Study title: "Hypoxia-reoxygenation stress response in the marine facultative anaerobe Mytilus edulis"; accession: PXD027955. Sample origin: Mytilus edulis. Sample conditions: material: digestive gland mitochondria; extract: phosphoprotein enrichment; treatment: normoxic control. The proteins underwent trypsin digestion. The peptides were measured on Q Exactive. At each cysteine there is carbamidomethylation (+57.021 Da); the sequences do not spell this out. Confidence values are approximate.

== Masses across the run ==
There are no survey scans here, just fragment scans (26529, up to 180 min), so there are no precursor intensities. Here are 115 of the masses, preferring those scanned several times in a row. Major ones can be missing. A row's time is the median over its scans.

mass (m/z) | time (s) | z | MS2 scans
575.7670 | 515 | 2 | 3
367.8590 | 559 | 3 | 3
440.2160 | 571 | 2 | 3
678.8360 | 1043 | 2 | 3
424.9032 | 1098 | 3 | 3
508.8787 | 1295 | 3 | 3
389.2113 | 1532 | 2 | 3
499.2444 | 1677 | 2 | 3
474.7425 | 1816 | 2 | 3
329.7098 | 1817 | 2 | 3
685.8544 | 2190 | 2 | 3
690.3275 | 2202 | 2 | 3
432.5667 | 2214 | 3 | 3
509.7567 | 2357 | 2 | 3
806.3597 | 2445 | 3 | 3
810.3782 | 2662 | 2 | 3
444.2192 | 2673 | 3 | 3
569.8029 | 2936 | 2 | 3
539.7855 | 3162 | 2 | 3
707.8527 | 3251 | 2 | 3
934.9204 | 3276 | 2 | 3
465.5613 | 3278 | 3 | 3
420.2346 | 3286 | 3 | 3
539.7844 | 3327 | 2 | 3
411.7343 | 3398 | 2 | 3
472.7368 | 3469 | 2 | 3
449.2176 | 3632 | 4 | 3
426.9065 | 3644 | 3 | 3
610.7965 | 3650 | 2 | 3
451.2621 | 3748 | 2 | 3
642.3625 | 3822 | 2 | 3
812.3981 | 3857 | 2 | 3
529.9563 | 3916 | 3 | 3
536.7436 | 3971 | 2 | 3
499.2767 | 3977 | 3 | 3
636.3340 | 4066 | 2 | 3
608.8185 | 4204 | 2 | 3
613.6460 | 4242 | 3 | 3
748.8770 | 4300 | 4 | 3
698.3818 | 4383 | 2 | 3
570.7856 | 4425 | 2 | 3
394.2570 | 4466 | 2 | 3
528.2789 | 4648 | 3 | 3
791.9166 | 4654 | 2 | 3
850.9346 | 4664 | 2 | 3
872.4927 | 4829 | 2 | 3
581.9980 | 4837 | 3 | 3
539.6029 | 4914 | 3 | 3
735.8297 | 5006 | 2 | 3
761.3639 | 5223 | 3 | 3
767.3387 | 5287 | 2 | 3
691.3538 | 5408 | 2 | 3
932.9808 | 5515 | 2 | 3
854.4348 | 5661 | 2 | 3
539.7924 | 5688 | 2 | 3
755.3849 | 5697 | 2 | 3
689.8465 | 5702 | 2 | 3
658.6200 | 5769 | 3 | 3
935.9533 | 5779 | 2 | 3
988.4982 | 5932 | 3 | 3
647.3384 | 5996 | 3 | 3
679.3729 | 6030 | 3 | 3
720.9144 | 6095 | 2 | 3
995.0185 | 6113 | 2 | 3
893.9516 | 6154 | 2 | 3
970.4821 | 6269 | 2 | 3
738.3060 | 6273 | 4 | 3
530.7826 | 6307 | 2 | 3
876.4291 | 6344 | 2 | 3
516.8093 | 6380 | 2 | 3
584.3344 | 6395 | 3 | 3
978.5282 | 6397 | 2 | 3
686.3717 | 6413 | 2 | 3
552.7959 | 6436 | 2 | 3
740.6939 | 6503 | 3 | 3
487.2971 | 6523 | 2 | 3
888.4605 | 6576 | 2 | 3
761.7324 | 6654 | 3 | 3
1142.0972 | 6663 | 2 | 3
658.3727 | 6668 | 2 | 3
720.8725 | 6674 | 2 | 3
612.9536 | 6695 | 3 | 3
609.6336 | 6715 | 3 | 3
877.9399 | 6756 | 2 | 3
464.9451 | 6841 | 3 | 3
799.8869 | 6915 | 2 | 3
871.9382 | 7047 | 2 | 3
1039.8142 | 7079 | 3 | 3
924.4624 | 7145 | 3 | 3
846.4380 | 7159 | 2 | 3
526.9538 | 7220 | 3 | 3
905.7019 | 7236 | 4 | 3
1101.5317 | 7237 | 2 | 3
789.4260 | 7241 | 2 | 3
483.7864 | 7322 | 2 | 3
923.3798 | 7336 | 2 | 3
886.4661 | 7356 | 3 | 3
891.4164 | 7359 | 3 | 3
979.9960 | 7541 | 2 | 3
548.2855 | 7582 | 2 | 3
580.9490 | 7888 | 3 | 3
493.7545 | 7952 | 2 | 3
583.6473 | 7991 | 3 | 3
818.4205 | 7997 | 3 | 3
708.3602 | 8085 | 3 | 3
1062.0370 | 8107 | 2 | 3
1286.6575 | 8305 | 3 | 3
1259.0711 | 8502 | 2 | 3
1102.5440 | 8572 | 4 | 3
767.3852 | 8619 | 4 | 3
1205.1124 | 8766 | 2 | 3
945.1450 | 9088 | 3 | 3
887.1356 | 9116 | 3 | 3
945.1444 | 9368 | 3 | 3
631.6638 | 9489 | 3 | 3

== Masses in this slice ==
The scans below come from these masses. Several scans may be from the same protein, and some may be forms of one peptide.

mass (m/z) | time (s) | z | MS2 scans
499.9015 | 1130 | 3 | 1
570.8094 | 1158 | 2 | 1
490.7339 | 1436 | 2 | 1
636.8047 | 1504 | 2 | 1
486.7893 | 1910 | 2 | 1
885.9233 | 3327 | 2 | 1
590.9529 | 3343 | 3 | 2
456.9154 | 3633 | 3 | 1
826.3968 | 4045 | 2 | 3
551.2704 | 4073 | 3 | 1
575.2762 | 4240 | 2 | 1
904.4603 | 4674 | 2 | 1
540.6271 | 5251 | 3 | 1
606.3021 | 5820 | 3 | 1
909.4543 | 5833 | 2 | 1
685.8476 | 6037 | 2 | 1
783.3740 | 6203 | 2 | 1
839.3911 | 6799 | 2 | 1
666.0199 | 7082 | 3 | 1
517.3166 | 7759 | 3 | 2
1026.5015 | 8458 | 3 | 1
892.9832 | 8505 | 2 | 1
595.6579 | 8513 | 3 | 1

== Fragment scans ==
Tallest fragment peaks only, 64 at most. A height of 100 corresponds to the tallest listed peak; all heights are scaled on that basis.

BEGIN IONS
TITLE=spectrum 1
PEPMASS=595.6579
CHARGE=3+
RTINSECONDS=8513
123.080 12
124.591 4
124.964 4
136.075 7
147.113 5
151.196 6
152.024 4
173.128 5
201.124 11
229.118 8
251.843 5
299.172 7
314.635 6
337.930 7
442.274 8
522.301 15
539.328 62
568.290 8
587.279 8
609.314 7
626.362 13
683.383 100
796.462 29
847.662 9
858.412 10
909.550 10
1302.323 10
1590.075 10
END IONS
Assigned peaks:
442.274 → y4
539.328 → y5
626.362 → y6
683.383 → y7
796.462 → y8
909.550 → y9
522.301 → y5-NH3
173.128 → int. SL-CO
201.124 → int. SL
229.118 → int. DI
299.172 → int. LGQ
Putative IDs:
* DSLGQDIFLIGSPGPLR, probability 0.90
Protein: von Willebrand factor A domain-containing protein 8 (MEDL_28533, A0A8S3S2G1)

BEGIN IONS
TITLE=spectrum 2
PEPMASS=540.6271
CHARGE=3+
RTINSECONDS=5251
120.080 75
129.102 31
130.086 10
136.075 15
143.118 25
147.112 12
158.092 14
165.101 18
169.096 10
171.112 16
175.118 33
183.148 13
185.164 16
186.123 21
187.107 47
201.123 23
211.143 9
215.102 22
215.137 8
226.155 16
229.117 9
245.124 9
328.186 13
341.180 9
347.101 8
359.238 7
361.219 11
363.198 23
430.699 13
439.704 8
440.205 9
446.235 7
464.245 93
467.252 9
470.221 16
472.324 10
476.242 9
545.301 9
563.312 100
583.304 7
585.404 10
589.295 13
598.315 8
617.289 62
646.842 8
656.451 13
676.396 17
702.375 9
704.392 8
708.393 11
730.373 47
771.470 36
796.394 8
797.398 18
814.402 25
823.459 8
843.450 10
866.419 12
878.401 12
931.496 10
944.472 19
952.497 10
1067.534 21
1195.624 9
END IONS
Assigned peaks:
175.118 → y1
363.198 → y3
464.245 → y4
563.312 → y5
676.396 → y6
823.459 → y7
952.497 → y8
1067.534 → y9
1195.624 → y10
598.315 → y10 2+
646.842 → y11 2+
215.102 → b2
328.186 → b3
797.398 → b7
944.472 → b8
158.092 → y1-NH3
245.124 → y2-NH3
446.235 → y4-H2O
545.301 → y5-H2O
187.107 → a2
183.148 → int. LP-CO
201.123 → int. VT
211.143 → int. LP
226.155 → int. PK
341.180 → int. PKD
470.221 → int. PKDE
617.289 → int. PKDEF
730.373 → int. PKDEFI
120.080 → immonium F
Putative IDs:
* DVLPKDEFIVTTSR, probability 0.99
Protein: 3'(2'),5'-bisphosphate nucleotidase 1 (MEDL_40143, A0A8S3TD23)

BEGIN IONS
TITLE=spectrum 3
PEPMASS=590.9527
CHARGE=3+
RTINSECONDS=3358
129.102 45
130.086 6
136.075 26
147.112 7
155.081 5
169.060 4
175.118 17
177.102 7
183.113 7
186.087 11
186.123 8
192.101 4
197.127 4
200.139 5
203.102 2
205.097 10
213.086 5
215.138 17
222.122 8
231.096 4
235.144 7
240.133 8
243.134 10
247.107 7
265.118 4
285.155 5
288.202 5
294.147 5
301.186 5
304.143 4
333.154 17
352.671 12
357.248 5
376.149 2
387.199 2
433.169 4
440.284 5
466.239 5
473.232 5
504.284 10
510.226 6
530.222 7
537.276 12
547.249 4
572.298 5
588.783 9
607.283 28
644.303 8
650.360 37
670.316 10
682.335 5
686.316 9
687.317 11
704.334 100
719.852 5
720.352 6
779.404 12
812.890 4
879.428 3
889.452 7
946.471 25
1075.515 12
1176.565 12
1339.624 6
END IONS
Assigned peaks:
175.118 → y1
510.226 → y4
607.283 → y5
304.143 → y5 2+
704.334 → y6
352.671 → y6 2+
889.452 → y8
946.471 → y9
1075.515 → y10
1176.565 → y11
588.783 → y11 2+
1339.624 → y12
670.316 → y12 2+
719.852 → y13 2+
205.097 → b2
333.154 → b3
247.107 → y4-NH3 2+
177.102 → a2
155.081 → int. PG
186.087 → int. GQ
186.123 → int. GK
203.102 → int. TE-CO
213.086 → int. TE-H2O
231.096 → int. TE
265.118 → int. YT
285.155 → int. GQV
433.169 → int. PGYD
530.222 → int. PPGYD
136.075 → immonium Y
720.352 → y13 2+ iso1
Putative IDs:
* FGQVYTEGGKPPGYDR, probability 0.99
Protein: Dolichyl-diphosphooligosaccharide--protein glycosyltransferase subunit STT3A (MEDL_68495, A0A8S3VH14)

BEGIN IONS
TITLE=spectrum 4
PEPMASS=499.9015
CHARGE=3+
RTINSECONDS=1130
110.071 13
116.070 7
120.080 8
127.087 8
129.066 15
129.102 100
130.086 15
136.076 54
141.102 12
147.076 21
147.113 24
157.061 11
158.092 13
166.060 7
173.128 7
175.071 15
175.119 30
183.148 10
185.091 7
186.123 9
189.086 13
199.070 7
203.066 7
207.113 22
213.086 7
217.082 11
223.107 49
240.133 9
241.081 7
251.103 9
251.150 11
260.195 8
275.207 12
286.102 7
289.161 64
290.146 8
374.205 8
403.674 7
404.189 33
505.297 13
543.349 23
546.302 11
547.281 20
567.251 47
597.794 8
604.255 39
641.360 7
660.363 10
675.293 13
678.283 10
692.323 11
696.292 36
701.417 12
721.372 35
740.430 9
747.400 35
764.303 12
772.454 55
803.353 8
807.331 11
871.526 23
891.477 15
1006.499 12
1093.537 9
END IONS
Assigned peaks:
147.113 → y1
275.207 → y2
505.297 → y4
721.372 → y6
891.477 → y8
1006.499 → y9
1093.537 → y10
597.794 → y11 2+
175.071 → b2
129.102 → y1-H2O
130.086 → y1-NH3
157.061 → b2-H2O
286.102 → b3-H2O
147.076 → a2
Putative IDs:
* SSETSDGLSETEKK, probability 0.99
Protein: RNA helicase (MEDL_52177, A0A8S3UBJ2)

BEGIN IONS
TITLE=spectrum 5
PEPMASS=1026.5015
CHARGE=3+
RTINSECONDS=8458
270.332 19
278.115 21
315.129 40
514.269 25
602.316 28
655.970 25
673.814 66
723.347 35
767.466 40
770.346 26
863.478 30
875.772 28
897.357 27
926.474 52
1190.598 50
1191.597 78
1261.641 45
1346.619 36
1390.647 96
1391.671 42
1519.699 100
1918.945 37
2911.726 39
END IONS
Assigned peaks:
926.474 → y7
514.269 → y8 2+
1190.598 → y9
1261.641 → y10
315.129 → b3
1346.619 → b12
673.814 → b12 2+
723.347 → b13 2+
Putative IDs:
* NAEIGNKDFELDVLEEAYTSEHWLVR, probability 0.90
Protein: Dolichyl-diphosphooligosaccharide--protein glycosyltransferase subunit STT3A (MEDL_68495, A0A8S3VH14)

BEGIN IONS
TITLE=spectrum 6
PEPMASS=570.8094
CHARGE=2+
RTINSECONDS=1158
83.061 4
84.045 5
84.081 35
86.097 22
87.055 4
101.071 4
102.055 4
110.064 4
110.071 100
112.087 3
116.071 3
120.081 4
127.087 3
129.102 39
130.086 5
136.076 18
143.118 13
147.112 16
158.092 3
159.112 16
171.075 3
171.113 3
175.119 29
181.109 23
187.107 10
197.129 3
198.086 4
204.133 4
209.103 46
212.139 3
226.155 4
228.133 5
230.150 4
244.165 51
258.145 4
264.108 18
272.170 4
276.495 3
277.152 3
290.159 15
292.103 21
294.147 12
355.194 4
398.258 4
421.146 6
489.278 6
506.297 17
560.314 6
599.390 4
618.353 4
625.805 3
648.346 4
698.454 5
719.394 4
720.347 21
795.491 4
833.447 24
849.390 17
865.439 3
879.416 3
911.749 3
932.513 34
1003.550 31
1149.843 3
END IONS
Assigned peaks:
175.119 → y1
618.353 → y6
719.394 → y7
833.447 → y8
932.513 → y9
1003.550 → y10
209.103 → b2
158.092 → y1-NH3
290.159 → b3-H2O
181.109 → a2
143.118 → int. AV-CO
171.113 → int. AV
86.097 → immonium L/I
87.055 → immonium N
110.071 → immonium H
112.087 → immonium R-NH3
Putative IDs:
* HAVNTATASLR, probability 0.99
Protein: ubiquitinyl hydrolase 1 (MEDL_45434, A0A8S3TH74)

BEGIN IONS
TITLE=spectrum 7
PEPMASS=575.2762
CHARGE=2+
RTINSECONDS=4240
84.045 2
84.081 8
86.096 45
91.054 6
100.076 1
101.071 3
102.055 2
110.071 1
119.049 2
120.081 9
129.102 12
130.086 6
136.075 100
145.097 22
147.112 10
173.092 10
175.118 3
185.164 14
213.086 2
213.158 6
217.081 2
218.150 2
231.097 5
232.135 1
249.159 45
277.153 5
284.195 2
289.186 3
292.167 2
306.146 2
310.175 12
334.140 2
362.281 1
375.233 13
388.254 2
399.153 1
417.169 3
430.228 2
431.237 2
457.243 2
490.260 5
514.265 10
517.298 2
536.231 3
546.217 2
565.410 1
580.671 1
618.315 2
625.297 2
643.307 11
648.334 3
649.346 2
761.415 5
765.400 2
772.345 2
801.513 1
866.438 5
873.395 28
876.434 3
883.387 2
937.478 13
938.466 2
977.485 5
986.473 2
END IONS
Assigned peaks:
147.112 → y1
310.175 → y2
457.243 → y3
514.265 → y4
643.307 → y5
772.345 → y6
873.395 → y7
986.473 → y8
277.153 → b2
129.102 → y1-H2O
130.086 → y1-NH3
625.297 → y5-H2O
249.159 → a2
213.086 → int. TE-H2O
231.097 → int. TE
334.140 → int. EGF
84.045 → immonium E-H2O
84.081 → immonium K-NH3
86.096 → immonium L/I
102.055 → immonium E
120.081 → immonium F
136.075 → immonium Y
Putative IDs:
* YLTEEGFYK, probability 0.99
Protein: Dolichyl-diphosphooligosaccharide--protein glycosyltransferase subunit STT3A (MEDL_68495, A0A8S3VH14)

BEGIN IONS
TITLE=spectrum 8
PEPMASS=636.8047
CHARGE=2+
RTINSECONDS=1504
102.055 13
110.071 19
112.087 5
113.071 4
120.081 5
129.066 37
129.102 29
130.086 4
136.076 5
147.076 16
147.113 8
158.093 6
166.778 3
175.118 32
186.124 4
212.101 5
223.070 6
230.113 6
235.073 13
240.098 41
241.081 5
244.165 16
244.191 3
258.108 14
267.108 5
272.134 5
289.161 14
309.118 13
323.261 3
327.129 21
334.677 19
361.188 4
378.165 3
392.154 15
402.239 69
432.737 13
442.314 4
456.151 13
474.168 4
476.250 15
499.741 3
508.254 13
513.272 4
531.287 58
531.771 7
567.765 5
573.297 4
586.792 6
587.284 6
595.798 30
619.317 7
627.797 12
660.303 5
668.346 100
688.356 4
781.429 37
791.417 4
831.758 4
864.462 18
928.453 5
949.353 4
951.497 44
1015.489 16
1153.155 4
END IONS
Assigned peaks:
175.118 → y1
289.161 → y2
402.239 → y3
531.287 → y4
668.346 → y5
334.677 → y5 2+
781.429 → y6
928.453 → y7
1015.489 → y8
508.254 → y8 2+
258.108 → b2
158.093 → y1-NH3
272.134 → y2-NH3
513.272 → y4-H2O
864.462 → y7-CH4SO
951.497 → y8-CH4SO
476.250 → y8-CH4SO 2+
499.741 → y8-NH3 2+
240.098 → b2-H2O
241.081 → b2-NH3
327.129 → b3-H2O
474.168 → b4-H2O
102.055 → a1
230.113 → a2
627.797 → precursor-H2O 2+
235.073 → int. SM[Oxidation]
267.108 → int. HE
110.071 → immonium H
112.087 → immonium R-NH3
Putative IDs:
* EQSM[Oxidation]IHELNR, probability 0.99
Protein: SEC61A (MEDL_19466, A0A8S3R770)

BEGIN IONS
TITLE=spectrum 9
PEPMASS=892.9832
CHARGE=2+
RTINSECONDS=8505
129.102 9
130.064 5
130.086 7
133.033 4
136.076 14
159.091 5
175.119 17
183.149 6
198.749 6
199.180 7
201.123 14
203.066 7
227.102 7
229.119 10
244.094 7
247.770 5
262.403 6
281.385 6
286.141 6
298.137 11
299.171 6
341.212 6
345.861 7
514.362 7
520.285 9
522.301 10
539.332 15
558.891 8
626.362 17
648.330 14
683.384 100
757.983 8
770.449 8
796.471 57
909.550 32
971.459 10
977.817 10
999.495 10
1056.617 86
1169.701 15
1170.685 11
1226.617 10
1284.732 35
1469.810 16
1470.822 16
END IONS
Same neutral mass as scan 1, at another charge and at about the same time. The peaks in common include scan 1's y5, y6, y7, y8 and y9.
Assigned peaks:
175.119 → y1
539.332 → y5
626.362 → y6
683.384 → y7
796.471 → y8
909.550 → y9
1056.617 → y10
1169.701 → y11
1284.732 → y12
1469.810 → y14
203.066 → b2
522.301 → y5-NH3
298.137 → b3-H2O
201.123 → int. SL
229.119 → int. DI
244.094 → int. QD
299.171 → int. LGQ
1470.822 → y14 iso1
Putative IDs:
* DSLGQDIFLIGSPGPLR, probability 0.99
Protein: von Willebrand factor A domain-containing protein 8 (MEDL_28533, A0A8S3S2G1)

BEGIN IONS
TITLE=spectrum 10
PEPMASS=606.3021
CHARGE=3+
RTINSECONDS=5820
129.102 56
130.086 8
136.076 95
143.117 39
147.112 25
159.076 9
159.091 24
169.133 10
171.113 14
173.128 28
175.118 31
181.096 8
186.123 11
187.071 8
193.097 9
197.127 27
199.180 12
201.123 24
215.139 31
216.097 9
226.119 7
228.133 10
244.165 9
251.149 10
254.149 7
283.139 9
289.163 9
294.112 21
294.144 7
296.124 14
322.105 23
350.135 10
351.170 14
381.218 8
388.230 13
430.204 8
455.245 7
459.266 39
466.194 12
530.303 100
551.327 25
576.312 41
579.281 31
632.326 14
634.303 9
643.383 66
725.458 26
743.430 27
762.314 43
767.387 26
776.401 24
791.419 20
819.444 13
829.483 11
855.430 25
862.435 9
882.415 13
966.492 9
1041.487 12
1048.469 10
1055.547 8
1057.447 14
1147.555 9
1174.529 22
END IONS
Assigned peaks:
175.118 → y1
289.163 → y3
388.230 → y4
459.266 → y5
530.303 → y6
643.383 → y7
829.483 → y9
430.204 → b3
762.314 → b6
1174.529 → b10
1057.447 → b9-H2O
228.133 → int. AVG
159.091 → immonium W
Putative IDs:
* KWDTCAPESVLAAVGGR, probability 0.99
Protein: 3'(2'),5'-bisphosphate nucleotidase 1 (MEDL_40143, A0A8S3TD23)

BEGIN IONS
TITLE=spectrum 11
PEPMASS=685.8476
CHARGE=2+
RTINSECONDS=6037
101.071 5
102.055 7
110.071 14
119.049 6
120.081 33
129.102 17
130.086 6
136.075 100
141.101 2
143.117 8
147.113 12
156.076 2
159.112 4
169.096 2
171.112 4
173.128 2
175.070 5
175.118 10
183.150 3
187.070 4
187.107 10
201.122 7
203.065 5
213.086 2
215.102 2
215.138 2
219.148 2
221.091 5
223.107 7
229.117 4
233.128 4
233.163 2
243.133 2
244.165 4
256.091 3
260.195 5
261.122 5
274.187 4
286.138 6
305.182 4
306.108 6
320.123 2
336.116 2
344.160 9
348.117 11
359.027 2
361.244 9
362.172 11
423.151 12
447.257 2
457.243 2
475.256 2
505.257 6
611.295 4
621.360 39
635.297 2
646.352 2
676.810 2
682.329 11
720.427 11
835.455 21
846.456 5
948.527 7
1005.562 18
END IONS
Assigned peaks:
147.113 → y1
260.195 → y2
361.244 → y3
621.360 → y5
720.427 → y6
835.455 → y7
1005.562 → y9
203.065 → b2
423.151 → b4
129.102 → y1-H2O
130.086 → y1-NH3
348.117 → b3-H2O
175.070 → a2
143.117 → int. GI-CO
171.112 → int. GI
187.107 → int. DV-CO
201.122 → int. ID-CO
215.102 → int. DV
215.138 → int. TI
221.091 → int. YG
229.117 → int. ID
233.128 → int. PY-CO
261.122 → int. PY
286.138 → int. GID
344.160 → int. PYT-H2O
362.172 → int. PYT
475.256 → int. PYTI
136.075 → immonium Y
Putative IDs:
* DSYGIDVPYTIK, probability 0.99
Protein: Omega-crystallin (MEDL_55966, A0A8S3UK90)

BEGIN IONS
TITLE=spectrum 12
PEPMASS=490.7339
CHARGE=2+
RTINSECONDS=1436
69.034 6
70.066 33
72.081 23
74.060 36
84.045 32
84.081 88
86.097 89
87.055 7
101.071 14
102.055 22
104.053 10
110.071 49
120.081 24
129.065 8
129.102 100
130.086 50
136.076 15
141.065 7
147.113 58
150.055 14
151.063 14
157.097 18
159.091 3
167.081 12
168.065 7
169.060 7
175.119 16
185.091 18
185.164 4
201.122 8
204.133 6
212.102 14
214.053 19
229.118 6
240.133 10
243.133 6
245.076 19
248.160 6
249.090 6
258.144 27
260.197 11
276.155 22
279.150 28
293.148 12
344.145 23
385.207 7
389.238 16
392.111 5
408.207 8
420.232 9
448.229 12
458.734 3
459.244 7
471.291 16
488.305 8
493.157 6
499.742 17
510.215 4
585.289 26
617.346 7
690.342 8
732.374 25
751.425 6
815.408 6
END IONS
Assigned peaks:
147.113 → y1
276.155 → y2
389.238 → y3
488.305 → y4
617.346 → y5
732.374 → y6
249.090 → b2
493.157 → b4
129.102 → y1-H2O
130.086 → y1-NH3
258.144 → y2-H2O
815.408 → y7-CH4SO
185.091 → b2-CH4SO
74.060 → a1
458.734 → precursor-CH4SO 2+
344.145 → int. DEV
392.111 → int. M[Oxidation]DE
72.081 → immonium V
84.045 → immonium E-H2O
84.081 → immonium K-NH3
86.097 → immonium L/I
102.055 → immonium E
104.053 → immonium M
Putative IDs:
* TM[Oxidation]DEVIEK, probability 0.99
Protein: Omega-crystallin (MEDL_55966, A0A8S3UK90)

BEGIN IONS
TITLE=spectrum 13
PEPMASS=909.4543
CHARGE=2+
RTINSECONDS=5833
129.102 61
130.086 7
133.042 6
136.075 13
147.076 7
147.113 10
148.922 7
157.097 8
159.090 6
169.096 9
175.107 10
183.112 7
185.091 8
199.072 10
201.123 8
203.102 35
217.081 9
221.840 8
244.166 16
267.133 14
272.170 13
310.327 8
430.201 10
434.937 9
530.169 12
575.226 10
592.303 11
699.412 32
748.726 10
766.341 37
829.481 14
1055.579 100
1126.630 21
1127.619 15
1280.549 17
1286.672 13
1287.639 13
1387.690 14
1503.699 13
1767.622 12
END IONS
Assigned peaks:
829.481 → y9
1055.579 → y11
1126.630 → y12
1286.672 → y13
1387.690 → y14
430.201 → b3
133.042 → immonium C(cam)
159.090 → immonium W
Putative IDs:
* KWDTCAPESVLAAVGGR with an M+1 precursor, probability 0.90
Protein: 3'(2'),5'-bisphosphate nucleotidase 1 (MEDL_40143, A0A8S3TD23)

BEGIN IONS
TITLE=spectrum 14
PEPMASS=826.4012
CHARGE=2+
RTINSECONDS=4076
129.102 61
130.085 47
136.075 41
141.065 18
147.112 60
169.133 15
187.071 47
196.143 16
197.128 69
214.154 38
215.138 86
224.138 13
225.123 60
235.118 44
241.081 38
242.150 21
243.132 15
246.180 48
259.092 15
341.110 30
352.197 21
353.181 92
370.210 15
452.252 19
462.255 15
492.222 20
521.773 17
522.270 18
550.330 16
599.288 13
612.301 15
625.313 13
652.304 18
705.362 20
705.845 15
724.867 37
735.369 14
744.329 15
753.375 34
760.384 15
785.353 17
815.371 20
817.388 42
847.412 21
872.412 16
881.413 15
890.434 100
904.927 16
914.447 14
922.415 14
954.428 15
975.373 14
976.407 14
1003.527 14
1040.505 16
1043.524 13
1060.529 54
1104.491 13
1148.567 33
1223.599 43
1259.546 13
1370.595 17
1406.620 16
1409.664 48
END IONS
Assigned peaks:
147.112 → y1
246.180 → y2
462.255 → y4
625.313 → y5
753.375 → y6
890.434 → y7
1003.527 → y8
1060.529 → y9
1223.599 → y10
612.301 → y10 2+
1409.664 → y12
243.132 → b2
1406.620 → b12
129.102 → y1-H2O
130.085 → y1-NH3
735.369 → y6-H2O
872.412 → y7-H2O
1043.524 → y9-NH3
521.773 → y9-H2O 2+
522.270 → y9-NH3 2+
225.123 → b2-H2O
881.413 → b8-H2O
1259.546 → b11-H2O
744.329 → b13-H2O 2+
215.138 → a2
817.388 → precursor-H2O 2+
187.071 → int. GE
136.075 → immonium Y
Putative IDs:
* ELGEYGLHQYSEVK, probability 0.99
Protein: Omega-crystallin (MEDL_55966, A0A8S3UK90)

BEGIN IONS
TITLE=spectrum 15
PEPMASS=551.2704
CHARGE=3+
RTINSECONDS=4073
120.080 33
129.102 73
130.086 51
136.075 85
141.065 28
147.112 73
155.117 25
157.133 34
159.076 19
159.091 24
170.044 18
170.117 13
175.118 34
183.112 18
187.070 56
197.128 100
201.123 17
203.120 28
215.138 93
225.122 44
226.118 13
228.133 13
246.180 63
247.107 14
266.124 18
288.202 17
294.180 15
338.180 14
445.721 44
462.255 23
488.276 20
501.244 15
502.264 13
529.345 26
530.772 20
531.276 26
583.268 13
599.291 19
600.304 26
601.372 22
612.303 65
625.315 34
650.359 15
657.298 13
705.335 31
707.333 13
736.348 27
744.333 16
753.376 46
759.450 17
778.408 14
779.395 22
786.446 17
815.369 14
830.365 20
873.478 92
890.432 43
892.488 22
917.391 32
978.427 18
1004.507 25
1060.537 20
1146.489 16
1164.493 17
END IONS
Same neutral mass as scan 14, at another charge and at about the same time. Shared peaks include that scan's y1, y2, y4, y5, y6, y7, y9 and y10 2+.
Assigned peaks:
147.112 → y1
246.180 → y2
462.255 → y4
625.315 → y5
753.376 → y6
890.432 → y7
445.721 → y7 2+
502.264 → y8 2+
1060.537 → y9
530.772 → y9 2+
612.303 → y10 2+
705.335 → y12 2+
129.102 → y1-H2O
130.086 → y1-NH3
736.348 → y6-NH3
225.122 → b2-H2O
744.333 → b13-H2O 2+
215.138 → a2
159.076 → int. GE-CO
187.070 → int. GE
266.124 → int. HQ
136.075 → immonium Y
531.276 → y9 2+ iso1
Putative IDs:
* ELGEYGLHQYSEVK, probability 0.99
Protein: Omega-crystallin (MEDL_55966, A0A8S3UK90)

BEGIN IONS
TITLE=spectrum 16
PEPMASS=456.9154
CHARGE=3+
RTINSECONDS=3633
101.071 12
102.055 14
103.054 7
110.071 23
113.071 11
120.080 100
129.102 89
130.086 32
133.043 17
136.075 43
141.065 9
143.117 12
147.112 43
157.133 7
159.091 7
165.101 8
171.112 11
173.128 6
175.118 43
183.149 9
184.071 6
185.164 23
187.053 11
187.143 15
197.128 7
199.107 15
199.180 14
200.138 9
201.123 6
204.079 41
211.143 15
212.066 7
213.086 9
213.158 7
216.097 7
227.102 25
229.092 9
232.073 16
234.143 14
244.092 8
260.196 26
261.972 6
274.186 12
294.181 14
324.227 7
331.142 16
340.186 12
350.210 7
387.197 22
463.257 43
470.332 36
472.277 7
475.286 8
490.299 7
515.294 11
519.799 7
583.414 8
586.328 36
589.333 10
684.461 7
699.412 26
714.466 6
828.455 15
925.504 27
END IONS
Assigned peaks:
175.118 → y1
387.197 → y3
515.294 → y4
586.328 → y5
699.412 → y6
350.210 → y6 2+
828.455 → y7
925.504 → y8
463.257 → y8 2+
519.799 → y9 2+
232.073 → b2
331.142 → b3
133.043 → a1
204.079 → a2
340.186 → int. LPE
102.055 → immonium E
Putative IDs:
* CAVLPEIAKPDR, probability 0.99
Protein: SEC61A (MEDL_19466, A0A8S3R770)

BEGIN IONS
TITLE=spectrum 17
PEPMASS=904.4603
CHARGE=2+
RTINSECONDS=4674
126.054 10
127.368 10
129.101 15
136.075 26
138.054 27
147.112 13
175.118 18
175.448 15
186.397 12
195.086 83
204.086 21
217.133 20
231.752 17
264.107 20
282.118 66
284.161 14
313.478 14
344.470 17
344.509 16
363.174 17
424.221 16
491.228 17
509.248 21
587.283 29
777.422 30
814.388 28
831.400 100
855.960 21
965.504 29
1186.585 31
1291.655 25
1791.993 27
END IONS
Assigned peaks:
147.112 → y1
424.221 → y3
587.283 → y4
831.400 → y6
1186.585 → y9
195.086 → b2
282.118 → b3
509.248 → b6
129.101 → y1-H2O
814.388 → y6-NH3
264.107 → b3-H2O
363.174 → b4-H2O
491.228 → b6-H2O
136.075 → immonium Y
Putative IDs:
* GHSVAGIINQPFYNYK, probability 0.99
Protein: 3'(2'),5'-bisphosphate nucleotidase 1 (MEDL_40143, A0A8S3TD23)

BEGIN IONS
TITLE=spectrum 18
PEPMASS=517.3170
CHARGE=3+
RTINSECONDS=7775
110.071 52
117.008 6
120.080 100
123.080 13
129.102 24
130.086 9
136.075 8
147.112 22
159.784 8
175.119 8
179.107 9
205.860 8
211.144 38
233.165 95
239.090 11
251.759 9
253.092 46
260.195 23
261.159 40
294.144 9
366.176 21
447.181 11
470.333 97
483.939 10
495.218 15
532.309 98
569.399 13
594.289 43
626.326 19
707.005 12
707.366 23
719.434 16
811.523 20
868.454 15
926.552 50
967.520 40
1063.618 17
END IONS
Assigned peaks:
147.112 → y1
260.195 → y2
470.333 → y4
569.399 → y5
811.523 → y7
926.552 → y8
1063.618 → y9
532.309 → y9 2+
261.159 → b2
129.102 → y1-H2O
130.086 → y1-NH3
233.165 → a2
211.144 → int. PL
253.092 → int. HD
366.176 → int. IHD
495.218 → int. HDLE
110.071 → immonium H
120.080 → immonium F
Putative IDs:
* IFLIHDLEVPLLK, probability 0.98
Protein: RNA helicase (MEDL_52177, A0A8S3UBJ2)

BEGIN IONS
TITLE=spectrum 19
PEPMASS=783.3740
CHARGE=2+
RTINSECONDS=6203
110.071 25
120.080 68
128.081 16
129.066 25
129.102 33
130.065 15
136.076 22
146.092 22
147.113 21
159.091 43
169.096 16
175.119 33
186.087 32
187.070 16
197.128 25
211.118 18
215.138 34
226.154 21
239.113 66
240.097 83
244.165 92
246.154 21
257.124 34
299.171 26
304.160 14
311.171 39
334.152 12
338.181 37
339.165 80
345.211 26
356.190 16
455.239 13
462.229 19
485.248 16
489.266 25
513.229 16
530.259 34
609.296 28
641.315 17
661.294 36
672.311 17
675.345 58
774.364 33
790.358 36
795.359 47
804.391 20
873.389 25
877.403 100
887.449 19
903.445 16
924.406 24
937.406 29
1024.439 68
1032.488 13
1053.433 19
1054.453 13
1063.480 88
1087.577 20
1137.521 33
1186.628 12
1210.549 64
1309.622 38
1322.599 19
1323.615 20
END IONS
Assigned peaks:
147.113 → y1
244.165 → y2
345.211 → y3
489.266 → y5
675.345 → y6
877.403 → y8
1063.480 → y9
1210.549 → y10
1309.622 → y11
257.124 → b2
356.190 → b3
129.102 → y1-H2O
226.154 → y2-H2O
239.113 → b2-H2O
240.097 → b2-NH3
339.165 → b3-NH3
485.248 → b4-H2O
672.311 → b5-NH3
873.389 → b7-H2O
774.364 → precursor-H2O 2+
334.152 → int. FW
120.080 → immonium F
159.091 → immonium W
Putative IDs:
* QQVFWSDWGSTPK, probability 0.99
Protein: SRCR domain-containing protein (MEDL_61349, A0A8S3UZ69)
Likely interfering peptide: AFVHWYVGEGM[Oxidation]EEGEFSEAR, 3+, precursor 782.68. Ions: y1 175.119, y2 246.154, b4 455.239, y4 462.229, y5 609.296, b5 641.315, y7 795.359, b7 903.445, y8 924.406

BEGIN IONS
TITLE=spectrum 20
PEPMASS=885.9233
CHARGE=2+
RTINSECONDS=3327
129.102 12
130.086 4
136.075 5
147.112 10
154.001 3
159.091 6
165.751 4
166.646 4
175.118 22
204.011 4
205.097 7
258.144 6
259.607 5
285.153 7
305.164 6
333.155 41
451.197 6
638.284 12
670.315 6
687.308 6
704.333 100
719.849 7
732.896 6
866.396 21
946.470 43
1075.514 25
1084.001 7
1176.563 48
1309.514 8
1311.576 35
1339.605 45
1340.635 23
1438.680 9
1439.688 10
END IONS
The same neutral mass as scan 3, at another charge. The peaks in common include scan 3's b3, y1, y6, y9, y10, y11, y12 2+ and y13 2+.
Assigned peaks:
175.118 → y1
704.333 → y6
946.470 → y9
1075.514 → y10
1176.563 → y11
670.315 → y12 2+
1438.680 → y13
719.849 → y13 2+
205.097 → b2
333.155 → b3
687.308 → y6-NH3
305.164 → a3
285.153 → int. GQV
136.075 → immonium Y
1439.688 → y13 iso1
Putative IDs:
* FGQVYTEGGKPPGYDR, probability 0.99
Protein: Dolichyl-diphosphooligosaccharide--protein glycosyltransferase subunit STT3A (MEDL_68495, A0A8S3VH14)

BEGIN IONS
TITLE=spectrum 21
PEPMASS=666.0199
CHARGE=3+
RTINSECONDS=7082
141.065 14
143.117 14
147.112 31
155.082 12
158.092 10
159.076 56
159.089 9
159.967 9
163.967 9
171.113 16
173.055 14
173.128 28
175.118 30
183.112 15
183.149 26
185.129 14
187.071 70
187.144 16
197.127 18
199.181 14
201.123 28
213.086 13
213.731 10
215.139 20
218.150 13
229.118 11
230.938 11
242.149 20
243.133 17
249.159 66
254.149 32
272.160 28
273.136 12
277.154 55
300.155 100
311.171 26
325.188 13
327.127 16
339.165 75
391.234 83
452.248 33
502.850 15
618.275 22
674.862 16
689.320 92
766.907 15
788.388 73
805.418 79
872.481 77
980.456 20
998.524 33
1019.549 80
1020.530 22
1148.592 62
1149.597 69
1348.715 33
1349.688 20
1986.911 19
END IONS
Assigned peaks:
147.112 → y1
391.234 → y3
805.418 → y7
1019.549 → y9
1148.592 → y10
1348.715 → y12
674.862 → y12 2+
187.071 → b2
300.155 → b3
277.154 → y2-NH3
788.388 → y7-NH3
159.076 → a2
272.160 → a3
173.128 → int. SL-CO
183.112 → int. SL-H2O
185.129 → int. AL
187.144 → int. TL-CO
197.127 → int. TL-H2O
201.123 → int. SL
215.139 → int. TL
229.118 → int. LD
243.133 → int. LE
1149.597 → y10 iso1
Putative IDs:
* DALYIASLETLDNGKPFK with an M+1 precursor, probability 0.99
Protein: Omega-crystallin (MEDL_55966, A0A8S3UK90)

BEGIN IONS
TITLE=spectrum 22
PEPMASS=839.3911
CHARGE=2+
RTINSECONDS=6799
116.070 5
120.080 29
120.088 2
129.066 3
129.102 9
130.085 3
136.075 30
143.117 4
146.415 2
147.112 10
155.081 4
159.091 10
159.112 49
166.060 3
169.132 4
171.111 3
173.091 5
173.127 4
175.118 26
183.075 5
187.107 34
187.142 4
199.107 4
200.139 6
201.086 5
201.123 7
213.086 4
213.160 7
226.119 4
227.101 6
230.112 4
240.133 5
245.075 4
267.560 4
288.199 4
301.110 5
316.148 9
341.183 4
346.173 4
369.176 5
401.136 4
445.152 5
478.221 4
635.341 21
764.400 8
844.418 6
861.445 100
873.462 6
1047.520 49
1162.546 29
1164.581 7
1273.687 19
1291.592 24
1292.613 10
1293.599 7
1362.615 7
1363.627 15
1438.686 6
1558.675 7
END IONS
Assigned peaks:
175.118 → y1
635.341 → y5
764.400 → y6
861.445 → y7
1047.520 → y8
1162.546 → y9
1291.592 → y10
1362.615 → y11
187.107 → b2
316.148 → b3
844.418 → y7-NH3
369.176 → b4-H2O
159.112 → a2
173.091 → int. EA-CO
183.075 → int. EA-H2O
199.107 → int. PE-CO
201.086 → int. EA
227.101 → int. PE
245.075 → int. Q[Deamidated]D
445.152 → int. EAQ[Deamidated]D
120.080 → immonium F
159.091 → immonium W
Putative IDs:
* SVEAQ[Deamidated]DWPEFELAR, probability 0.90
Protein: 3'(2'),5'-bisphosphate nucleotidase 1 (MEDL_40143, A0A8S3TD23)

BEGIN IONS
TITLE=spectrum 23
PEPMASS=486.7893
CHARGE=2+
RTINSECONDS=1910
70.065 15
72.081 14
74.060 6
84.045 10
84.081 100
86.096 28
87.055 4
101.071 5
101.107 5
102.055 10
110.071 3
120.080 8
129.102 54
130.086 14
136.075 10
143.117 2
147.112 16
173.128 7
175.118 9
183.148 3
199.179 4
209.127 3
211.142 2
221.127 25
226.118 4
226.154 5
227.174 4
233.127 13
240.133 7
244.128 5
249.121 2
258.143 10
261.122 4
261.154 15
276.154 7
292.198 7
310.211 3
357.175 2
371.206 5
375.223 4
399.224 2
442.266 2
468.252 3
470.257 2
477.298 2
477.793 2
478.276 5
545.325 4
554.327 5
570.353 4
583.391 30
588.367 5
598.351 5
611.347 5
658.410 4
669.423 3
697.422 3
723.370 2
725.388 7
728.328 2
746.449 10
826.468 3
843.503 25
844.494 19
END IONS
Assigned peaks:
147.112 → y1
276.154 → y2
375.223 → y3
545.325 → y5
658.410 → y6
598.351 → b6
697.422 → b7
826.468 → b8
129.102 → y1-H2O
130.086 → y1-NH3
258.143 → y2-H2O
468.252 → b5-NH3
101.107 → a1
669.423 → a7
478.276 → precursor-NH3 2+
357.175 → int. GELG
399.224 → int. GIVE
72.081 → immonium V
84.045 → immonium E-H2O
84.081 → immonium K-NH3
86.096 → immonium L/I
102.055 → immonium E
Putative IDs:
* KGELGIVEK, probability 0.99
Protein: 3'(2'),5'-bisphosphate nucleotidase 1 (MEDL_40143, A0A8S3TD23)

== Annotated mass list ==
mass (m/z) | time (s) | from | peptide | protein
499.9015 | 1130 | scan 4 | SSETSDGLSETEKK | RNA helicase (A0A8S3UBJ2)
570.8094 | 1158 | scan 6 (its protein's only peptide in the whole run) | HAVNTATASLR | ubiquitinyl hydrolase 1 (A0A8S3TH74) (rests on one peptide)
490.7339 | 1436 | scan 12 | TM[Oxidation]DEVIEK | Omega-crystallin (A0A8S3UK90)
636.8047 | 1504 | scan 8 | EQSM[Oxidation]IHELNR | SEC61A (A0A8S3R770)
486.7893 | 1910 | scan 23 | KGELGIVEK | 3'(2'),5'-bisphosphate nucleotidase 1 (A0A8S3TD23)
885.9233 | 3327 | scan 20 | FGQVYTEGGKPPGYDR | Dolichyl-diphosphooligosaccharide--protein glycosyltransferase subunit STT3A (A0A8S3VH14)
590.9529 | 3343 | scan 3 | FGQVYTEGGKPPGYDR | Dolichyl-diphosphooligosaccharide--protein glycosyltransferase subunit STT3A (A0A8S3VH14)
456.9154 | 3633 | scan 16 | CAVLPEIAKPDR | SEC61A (A0A8S3R770)
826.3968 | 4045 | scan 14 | ELGEYGLHQYSEVK | Omega-crystallin (A0A8S3UK90)
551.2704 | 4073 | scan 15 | ELGEYGLHQYSEVK | Omega-crystallin (A0A8S3UK90)
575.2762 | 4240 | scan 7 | YLTEEGFYK | Dolichyl-diphosphooligosaccharide--protein glycosyltransferase subunit STT3A (A0A8S3VH14)
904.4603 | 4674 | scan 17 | GHSVAGIINQPFYNYK | 3'(2'),5'-bisphosphate nucleotidase 1 (A0A8S3TD23)
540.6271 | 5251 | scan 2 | DVLPKDEFIVTTSR | 3'(2'),5'-bisphosphate nucleotidase 1 (A0A8S3TD23)
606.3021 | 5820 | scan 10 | KWDTCAPESVLAAVGGR | 3'(2'),5'-bisphosphate nucleotidase 1 (A0A8S3TD23)
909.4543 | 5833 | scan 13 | KWDTCAPESVLAAVGGR with an M+1 precursor | 3'(2'),5'-bisphosphate nucleotidase 1 (A0A8S3TD23)
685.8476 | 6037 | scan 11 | DSYGIDVPYTIK | Omega-crystallin (A0A8S3UK90)
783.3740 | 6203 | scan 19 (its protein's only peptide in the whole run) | QQVFWSDWGSTPK | SRCR domain-containing protein (A0A8S3UZ69) (rests on one peptide)
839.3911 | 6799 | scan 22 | SVEAQ[Deamidated]DWPEFELAR | 3'(2'),5'-bisphosphate nucleotidase 1 (A0A8S3TD23)
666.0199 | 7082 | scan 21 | DALYIASLETLDNGKPFK with an M+1 precursor | Omega-crystallin (A0A8S3UK90)
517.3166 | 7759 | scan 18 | IFLIHDLEVPLLK | RNA helicase (A0A8S3UBJ2)
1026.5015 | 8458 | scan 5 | NAEIGNKDFELDVLEEAYTSEHWLVR | Dolichyl-diphosphooligosaccharide--protein glycosyltransferase subunit STT3A (A0A8S3VH14)
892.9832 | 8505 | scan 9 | DSLGQDIFLIGSPGPLR | von Willebrand factor A domain-containing protein 8 (A0A8S3S2G1)
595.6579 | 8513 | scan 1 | DSLGQDIFLIGSPGPLR | von Willebrand factor A domain-containing protein 8 (A0A8S3S2G1)

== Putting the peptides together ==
- Scans 2, 10, 13, 17, 22 and 23: 5 peptides of 3'(2'),5'-bisphosphate nucleotidase 1 (MEDL_40143, A0A8S3TD23). These scans cover residues 32-40, 143-158, 183-196, 245-261 and 309-322 of its 365 residues.
- Scans 3, 5, 7 and 20: 3 peptides of Dolichyl-diphosphooligosaccharide--protein glycosyltransferase subunit STT3A (MEDL_68495, A0A8S3VH14). These scans cover residues 459-467, 1045-1060 and 1063-1088 of its 1100 residues.
- Scans 4 and 18: 2 peptides of RNA helicase (MEDL_52177, A0A8S3UBJ2). These scans cover residues 1100-1113 and 1309-1321 of its 1367 residues.
- Scans 8 and 16: 2 peptides of SEC61A (MEDL_19466, A0A8S3R770). These scans cover residues 13-24 and 406-415 of its 476 residues.
- Scans 11, 12, 14, 15 and 21: 4 peptides of Omega-crystallin (MEDL_55966, A0A8S3UK90). These scans cover residues 122-151, 415-422 and 479-492 of its 502 residues.